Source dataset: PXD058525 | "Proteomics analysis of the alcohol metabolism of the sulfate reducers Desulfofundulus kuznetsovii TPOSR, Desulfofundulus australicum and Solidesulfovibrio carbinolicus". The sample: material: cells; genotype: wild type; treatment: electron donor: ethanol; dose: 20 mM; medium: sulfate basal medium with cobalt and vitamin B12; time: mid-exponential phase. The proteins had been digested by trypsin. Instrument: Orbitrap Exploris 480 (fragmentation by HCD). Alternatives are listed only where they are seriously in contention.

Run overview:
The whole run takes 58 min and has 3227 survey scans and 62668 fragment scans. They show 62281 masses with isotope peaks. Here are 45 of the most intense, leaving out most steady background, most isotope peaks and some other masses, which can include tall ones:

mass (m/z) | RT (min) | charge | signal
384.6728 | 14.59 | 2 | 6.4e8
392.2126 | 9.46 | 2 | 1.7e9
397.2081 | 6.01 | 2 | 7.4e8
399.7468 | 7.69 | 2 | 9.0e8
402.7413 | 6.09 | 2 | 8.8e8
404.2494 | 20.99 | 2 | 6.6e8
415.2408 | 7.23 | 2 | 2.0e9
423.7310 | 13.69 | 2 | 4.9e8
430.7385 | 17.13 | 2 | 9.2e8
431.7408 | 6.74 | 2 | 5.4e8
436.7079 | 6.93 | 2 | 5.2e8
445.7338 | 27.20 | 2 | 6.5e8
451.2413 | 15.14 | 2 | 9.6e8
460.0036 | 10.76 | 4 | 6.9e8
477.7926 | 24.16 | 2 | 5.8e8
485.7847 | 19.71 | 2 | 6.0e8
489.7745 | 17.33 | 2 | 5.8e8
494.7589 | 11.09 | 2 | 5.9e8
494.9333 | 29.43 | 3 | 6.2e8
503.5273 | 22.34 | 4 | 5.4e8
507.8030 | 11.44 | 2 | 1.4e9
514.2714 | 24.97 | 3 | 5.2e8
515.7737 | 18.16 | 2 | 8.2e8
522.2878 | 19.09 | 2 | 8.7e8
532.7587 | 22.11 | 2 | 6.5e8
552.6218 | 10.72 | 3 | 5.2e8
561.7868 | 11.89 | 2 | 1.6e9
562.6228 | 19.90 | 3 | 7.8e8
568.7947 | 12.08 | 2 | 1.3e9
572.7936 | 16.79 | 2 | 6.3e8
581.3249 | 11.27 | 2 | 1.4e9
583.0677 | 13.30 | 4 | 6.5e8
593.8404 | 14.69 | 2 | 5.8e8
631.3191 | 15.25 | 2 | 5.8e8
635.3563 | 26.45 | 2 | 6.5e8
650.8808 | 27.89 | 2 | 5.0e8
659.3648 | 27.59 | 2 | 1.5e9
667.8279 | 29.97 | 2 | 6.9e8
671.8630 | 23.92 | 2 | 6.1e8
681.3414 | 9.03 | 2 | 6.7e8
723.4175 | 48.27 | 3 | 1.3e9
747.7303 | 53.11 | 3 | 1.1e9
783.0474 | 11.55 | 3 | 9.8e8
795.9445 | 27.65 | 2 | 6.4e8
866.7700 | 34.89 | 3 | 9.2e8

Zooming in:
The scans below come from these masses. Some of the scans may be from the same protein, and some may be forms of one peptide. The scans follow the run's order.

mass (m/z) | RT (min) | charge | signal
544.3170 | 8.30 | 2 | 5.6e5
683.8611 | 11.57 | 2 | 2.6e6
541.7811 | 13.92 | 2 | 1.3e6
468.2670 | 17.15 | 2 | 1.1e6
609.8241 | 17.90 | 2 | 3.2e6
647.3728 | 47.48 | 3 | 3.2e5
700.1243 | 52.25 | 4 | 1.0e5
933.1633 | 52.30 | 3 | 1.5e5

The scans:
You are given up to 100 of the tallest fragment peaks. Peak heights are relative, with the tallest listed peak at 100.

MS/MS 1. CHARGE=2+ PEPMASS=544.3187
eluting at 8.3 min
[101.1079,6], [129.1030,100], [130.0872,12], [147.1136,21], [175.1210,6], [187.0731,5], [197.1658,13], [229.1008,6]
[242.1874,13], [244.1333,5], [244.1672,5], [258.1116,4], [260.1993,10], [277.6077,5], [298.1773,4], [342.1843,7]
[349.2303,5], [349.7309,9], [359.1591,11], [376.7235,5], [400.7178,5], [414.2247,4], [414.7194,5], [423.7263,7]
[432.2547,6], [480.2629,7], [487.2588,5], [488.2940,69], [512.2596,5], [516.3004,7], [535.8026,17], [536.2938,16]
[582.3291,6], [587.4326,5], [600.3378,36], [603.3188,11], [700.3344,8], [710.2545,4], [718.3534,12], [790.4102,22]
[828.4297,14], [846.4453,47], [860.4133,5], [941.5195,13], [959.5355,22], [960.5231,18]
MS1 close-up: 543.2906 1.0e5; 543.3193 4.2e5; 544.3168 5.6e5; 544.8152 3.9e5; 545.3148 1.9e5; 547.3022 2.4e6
Peptide matches:
  KIKDDPMLK	very strong, 99%
Protein: Chemotaxis protein CheV (C3Y92_00410, A0A4P6HHG0, Solidesulfovibrio carbinolicus)
Interpreted peaks: 129.1030 = y1-H2O | 488.2940 = y4 | 846.4453 = y7 | 600.3378 = b5 | 959.5355 = y8 | 147.1136 = y1 | 535.8026 = parent-NH3++ | 828.4297 = b7 | 941.5195 = b8 | 242.1874 = b2 | 718.3534 = y6 | 130.0872 = y1-NH3 | 603.3188 = y5 | 359.1591 = internal-KDD | 260.1993 = y2 | 700.3344 = y6-H2O | 342.1843 = internal-PML | 423.7263 = y7++ | 480.2629 = y8++ | 229.1008 = internal-PM | 101.1079 = a1 | 582.3291 = b5-H2O | 244.1333 = internal-KD | 414.7194 = b7++

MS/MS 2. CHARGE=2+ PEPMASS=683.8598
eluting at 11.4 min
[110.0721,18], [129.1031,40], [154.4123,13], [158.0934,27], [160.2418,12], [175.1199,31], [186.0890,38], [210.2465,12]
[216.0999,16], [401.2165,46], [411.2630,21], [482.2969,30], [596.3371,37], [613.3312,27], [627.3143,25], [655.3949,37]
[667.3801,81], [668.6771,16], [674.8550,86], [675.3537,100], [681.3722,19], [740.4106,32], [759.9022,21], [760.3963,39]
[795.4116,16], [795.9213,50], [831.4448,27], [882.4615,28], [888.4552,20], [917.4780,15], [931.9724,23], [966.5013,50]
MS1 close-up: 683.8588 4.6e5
Peptide matches:
  QRAEAAIPEPER	strong, 90%
Protein: Chemotaxis protein CheV (C3Y92_00410, A0A4P6HHG0, Solidesulfovibrio carbinolicus)
Interpreted peaks: 675.3537 = parent-NH3++ | 674.8550 = parent-H2O++ | 966.5013 = b9 | 401.2165 = y3 | 740.4106 = b7 | 175.1199 = y1 | 882.4615 = y8 | 158.0934 = y1-NH3 | 627.3143 = b6

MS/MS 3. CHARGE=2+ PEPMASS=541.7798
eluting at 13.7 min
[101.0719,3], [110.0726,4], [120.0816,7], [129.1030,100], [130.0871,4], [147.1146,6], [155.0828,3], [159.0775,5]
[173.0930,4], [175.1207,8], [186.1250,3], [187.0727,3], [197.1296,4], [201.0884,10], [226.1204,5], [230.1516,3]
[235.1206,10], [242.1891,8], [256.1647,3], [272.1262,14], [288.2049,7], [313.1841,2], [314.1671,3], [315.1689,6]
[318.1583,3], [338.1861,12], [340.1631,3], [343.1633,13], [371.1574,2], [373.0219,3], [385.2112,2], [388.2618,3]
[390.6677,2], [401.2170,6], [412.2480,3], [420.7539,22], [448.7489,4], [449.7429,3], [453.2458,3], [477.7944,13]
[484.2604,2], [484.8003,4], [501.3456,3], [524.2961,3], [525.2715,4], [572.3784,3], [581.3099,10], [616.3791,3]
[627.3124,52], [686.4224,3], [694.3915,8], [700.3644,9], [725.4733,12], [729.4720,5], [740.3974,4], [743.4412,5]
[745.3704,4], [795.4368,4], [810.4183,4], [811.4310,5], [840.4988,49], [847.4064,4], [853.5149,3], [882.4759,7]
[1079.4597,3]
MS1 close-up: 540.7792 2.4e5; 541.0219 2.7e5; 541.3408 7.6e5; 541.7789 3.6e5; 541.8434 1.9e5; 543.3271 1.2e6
Relative to scan 2, the neutral mass is about 284.16 Da lighter. Recurring here: scan 2's y1, y3 and y8. Moved by the same mass: that scan's b6 to 343.1633 (b4 here).
Peptide matches:
  AEAAIPEPER	very strong, 99%
Protein: Chemotaxis protein CheV (C3Y92_00410, A0A4P6HHG0, Solidesulfovibrio carbinolicus)
Interpreted peaks: 627.3124 = y5 | 272.1262 = b3 | 343.1633 = b4 | 201.0884 = b2 | 175.1207 = y1 | 882.4759 = y8 | 315.1689 = a4 | 401.2170 = y3 | 811.4310 = y7 | 173.0930 = a2 | 740.3974 = y6 | 385.2112 = internal-EAAI

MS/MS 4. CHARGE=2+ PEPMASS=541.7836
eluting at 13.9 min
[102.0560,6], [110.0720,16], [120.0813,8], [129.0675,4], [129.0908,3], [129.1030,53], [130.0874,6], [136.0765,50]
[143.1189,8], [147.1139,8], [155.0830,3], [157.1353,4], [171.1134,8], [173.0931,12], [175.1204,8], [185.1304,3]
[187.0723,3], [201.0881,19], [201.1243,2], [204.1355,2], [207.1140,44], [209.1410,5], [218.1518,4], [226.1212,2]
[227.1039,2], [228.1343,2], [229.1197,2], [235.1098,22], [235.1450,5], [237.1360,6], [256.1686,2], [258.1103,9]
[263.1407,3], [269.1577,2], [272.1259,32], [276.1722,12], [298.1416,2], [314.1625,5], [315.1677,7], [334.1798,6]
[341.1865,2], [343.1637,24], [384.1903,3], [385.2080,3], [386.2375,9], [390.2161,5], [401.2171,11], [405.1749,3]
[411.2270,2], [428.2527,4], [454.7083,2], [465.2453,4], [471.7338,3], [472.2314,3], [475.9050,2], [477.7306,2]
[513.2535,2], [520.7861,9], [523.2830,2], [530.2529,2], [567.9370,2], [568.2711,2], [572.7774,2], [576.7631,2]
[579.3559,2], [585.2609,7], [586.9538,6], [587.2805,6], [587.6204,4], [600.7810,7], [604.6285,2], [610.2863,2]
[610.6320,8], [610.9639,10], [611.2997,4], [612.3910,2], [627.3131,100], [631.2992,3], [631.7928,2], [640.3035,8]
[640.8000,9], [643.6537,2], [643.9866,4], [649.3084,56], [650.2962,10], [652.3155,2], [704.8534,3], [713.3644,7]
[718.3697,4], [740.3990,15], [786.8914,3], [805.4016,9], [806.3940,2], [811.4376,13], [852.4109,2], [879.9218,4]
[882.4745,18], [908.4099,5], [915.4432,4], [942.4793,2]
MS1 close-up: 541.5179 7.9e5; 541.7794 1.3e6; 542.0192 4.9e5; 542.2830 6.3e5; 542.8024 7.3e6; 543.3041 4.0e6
Same precursor as scan 3 and at about the same time. The peaks in common include scan 3's b3, b4, y1, y3, y5, y6, y7 and y8.
Peptide matches:
  AEAAIPEPER	very strong, 99%
Protein: Chemotaxis protein CheV (C3Y92_00410, A0A4P6HHG0, Solidesulfovibrio carbinolicus)
Interpreted peaks: 627.3131 = y5 | 272.1259 = b3 | 343.1637 = b4 | 201.0881 = b2 | 882.4745 = y8 | 740.3990 = y6 | 811.4376 = y7 | 173.0931 = a2 | 401.2171 = y3 | 175.1204 = y1 | 315.1677 = a4 | 102.0560 = immonium E | 314.1625 = y5++ | 384.1903 = y3-NH3 | 385.2080 = internal-EAAI | 610.2863 = y5-NH3 | 411.2270 = internal-AIPE | 256.1686 = internal-AAI
Further peaks fit a co-eluting peptide: AYVAGEFKPGGGSHSGRDWGK (4+, m/z 541.52): 147.1139 = y1 | 204.1355 = y2 | 235.1098 = b2 | 334.1798 = b3 | 390.2161 = y3 | 718.3697 = y6 | 805.4016 = y7

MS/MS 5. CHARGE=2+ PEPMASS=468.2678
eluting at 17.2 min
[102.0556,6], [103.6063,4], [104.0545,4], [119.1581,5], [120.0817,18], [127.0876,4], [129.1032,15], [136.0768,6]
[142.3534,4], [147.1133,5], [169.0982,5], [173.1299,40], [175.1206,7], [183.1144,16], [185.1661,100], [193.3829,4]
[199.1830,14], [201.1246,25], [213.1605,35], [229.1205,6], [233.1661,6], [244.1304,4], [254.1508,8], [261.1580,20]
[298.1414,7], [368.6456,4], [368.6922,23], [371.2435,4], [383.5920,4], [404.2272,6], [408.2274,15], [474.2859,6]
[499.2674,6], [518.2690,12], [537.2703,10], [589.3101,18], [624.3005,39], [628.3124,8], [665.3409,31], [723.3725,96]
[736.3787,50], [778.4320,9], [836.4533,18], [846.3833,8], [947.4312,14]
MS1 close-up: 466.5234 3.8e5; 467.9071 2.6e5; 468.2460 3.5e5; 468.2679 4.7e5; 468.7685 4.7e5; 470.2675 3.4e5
Peptide matches:
  VIVSEFNK	very strong, 99%
Protein: Chemotaxis protein CheV (C3Y92_00410, A0A4P6HHG0, Solidesulfovibrio carbinolicus)
Interpreted peaks: 185.1661 = a2 | 723.3725 = y6 | 624.3005 = y5 | 213.1605 = b2 | 261.1580 = y2 | 836.4533 = y7 | 120.0817 = immonium F | 129.1032 = y1-H2O | 408.2274 = y3 | 537.2703 = y4 | 102.0556 = immonium E | 147.1133 = y1 | 244.1304 = y2-NH3
Further peaks fit a co-eluting peptide: EVLITSMESHQK (3+, m/z 467.91): 229.1205 = b2 | 499.2674 = y4 | 628.3124 = y5 | 846.3833 = y7 | 947.4312 = y8

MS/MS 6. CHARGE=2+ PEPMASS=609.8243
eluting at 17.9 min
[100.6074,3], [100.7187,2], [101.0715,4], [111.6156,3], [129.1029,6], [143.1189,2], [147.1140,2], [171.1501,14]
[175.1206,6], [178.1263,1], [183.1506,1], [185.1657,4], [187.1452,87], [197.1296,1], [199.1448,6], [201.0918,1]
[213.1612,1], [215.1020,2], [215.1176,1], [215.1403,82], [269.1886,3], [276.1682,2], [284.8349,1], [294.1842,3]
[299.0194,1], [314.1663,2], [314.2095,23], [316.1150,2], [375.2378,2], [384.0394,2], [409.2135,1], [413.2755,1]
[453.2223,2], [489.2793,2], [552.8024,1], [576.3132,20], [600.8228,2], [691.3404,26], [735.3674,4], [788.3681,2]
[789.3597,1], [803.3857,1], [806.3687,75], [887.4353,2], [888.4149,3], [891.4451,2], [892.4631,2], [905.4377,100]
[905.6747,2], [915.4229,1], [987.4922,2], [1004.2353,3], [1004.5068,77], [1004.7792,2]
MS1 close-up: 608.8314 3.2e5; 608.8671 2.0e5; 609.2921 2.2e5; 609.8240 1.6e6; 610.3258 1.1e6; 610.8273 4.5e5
Peptide matches:
  TLVVDDSNSIR	very strong, 99%
Protein: Chemotaxis protein CheV (C3Y92_00410, A0A4P6HHG0, Solidesulfovibrio carbinolicus)
Interpreted peaks: 905.4377 = y8 | 187.1452 = a2 | 215.1403 = b2 | 1004.5068 = y9 | 806.3687 = y7 | 691.3404 = y6 | 314.2095 = b3 | 576.3132 = y5 | 171.1501 = internal-VV-CO | 175.1206 = y1 | 199.1448 = internal-VV | 185.1657 = internal-LV-CO | 888.4149 = y8-NH3 | 453.2223 = y8++ | 215.1020 = internal-VD | 489.2793 = y4 | 600.8228 = parent-H2O++ | 375.2378 = y3 | 887.4353 = y8-H2O | 213.1612 = internal-LV | 197.1296 = b2-H2O | 413.2755 = b4

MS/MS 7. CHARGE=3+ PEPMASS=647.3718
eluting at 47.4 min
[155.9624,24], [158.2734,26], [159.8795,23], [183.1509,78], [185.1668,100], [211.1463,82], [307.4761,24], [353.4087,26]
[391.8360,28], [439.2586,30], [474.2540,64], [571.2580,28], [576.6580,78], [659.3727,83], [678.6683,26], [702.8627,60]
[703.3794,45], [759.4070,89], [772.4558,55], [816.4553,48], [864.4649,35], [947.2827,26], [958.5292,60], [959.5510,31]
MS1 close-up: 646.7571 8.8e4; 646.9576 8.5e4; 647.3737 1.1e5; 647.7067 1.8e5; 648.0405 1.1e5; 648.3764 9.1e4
Peptide matches:
  VIPLIDLSMWLGKPMAR	strong, 90%
Protein: Chemotaxis protein CheV (C3Y92_00410, A0A4P6HHG0, Solidesulfovibrio carbinolicus)
Interpreted peaks: 185.1668 = a2 | 759.4070 = y13++ | 659.3727 = y6 | 211.1463 = internal-IP | 183.1509 = internal-IP-CO | 474.2540 = y4 | 702.8627 = y12++ | 958.5292 = y8 | 772.4558 = y7 | 864.4649 = y15++ | 439.2586 = internal-PLID

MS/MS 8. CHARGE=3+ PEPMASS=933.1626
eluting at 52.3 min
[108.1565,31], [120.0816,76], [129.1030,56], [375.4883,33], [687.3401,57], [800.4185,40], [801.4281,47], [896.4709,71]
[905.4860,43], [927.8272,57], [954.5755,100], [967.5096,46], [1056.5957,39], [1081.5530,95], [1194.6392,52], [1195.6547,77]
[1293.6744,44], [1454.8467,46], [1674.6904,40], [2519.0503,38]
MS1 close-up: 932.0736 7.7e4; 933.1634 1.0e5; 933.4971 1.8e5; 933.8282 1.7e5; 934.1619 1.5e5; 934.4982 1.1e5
Peptide matches:
  DENTKVIVSEFNKVINAFMVSGVTR	strong, 90%
Protein: Chemotaxis protein CheV (C3Y92_00410, A0A4P6HHG0, Solidesulfovibrio carbinolicus)
Interpreted peaks: 1081.5530 = y10 | 120.0816 = immonium F | 896.4709 = y8 | 687.3401 = b6 | 1194.6392 = y11 | 967.5096 = y9 | 800.4185 = b7

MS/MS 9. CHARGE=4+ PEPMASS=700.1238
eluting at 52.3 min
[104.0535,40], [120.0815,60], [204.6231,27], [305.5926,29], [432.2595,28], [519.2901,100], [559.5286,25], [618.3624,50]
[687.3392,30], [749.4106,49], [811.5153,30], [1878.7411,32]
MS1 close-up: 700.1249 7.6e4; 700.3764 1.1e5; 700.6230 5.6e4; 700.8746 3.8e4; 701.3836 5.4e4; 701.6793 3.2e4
Peptide matches:
  DENTKVIVSEFNKVINAFMVSGVTR	weak, 60%
Protein: Chemotaxis protein CheV (C3Y92_00410, A0A4P6HHG0, Solidesulfovibrio carbinolicus), if the peptide is right
Interpreted peaks: 519.2901 = y5 | 120.0815 = immonium F | 618.3624 = y6 | 749.4106 = y7 | 104.0535 = immonium M | 687.3392 = b6 | 432.2595 = y4

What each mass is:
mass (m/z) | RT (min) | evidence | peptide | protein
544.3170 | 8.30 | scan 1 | KIKDDPMLK | Chemotaxis protein CheV (A0A4P6HHG0)
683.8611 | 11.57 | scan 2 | QRAEAAIPEPER | Chemotaxis protein CheV (A0A4P6HHG0)
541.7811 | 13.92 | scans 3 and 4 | AEAAIPEPER | Chemotaxis protein CheV (A0A4P6HHG0)
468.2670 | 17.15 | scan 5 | VIVSEFNK | Chemotaxis protein CheV (A0A4P6HHG0)
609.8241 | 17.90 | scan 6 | TLVVDDSNSIR | Chemotaxis protein CheV (A0A4P6HHG0)
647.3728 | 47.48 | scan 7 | VIPLIDLSMWLGKPMAR | Chemotaxis protein CheV (A0A4P6HHG0)
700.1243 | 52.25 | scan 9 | DENTKVIVSEFNKVINAFMVSGVTR (uncertain) | Chemotaxis protein CheV (A0A4P6HHG0), if the peptide is right
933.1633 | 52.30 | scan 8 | DENTKVIVSEFNKVINAFMVSGVTR | Chemotaxis protein CheV (A0A4P6HHG0)

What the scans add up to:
- Scans 1, 2, 3, 4, 5, 6, 7 and 8: 7 peptides of Chemotaxis protein CheV (C3Y92_00410, A0A4P6HHG0, Solidesulfovibrio carbinolicus). These scans cover residues 74-115, 173-184, 189-199 and 264-272 of its 320 residues. Scan 9 may belong here too.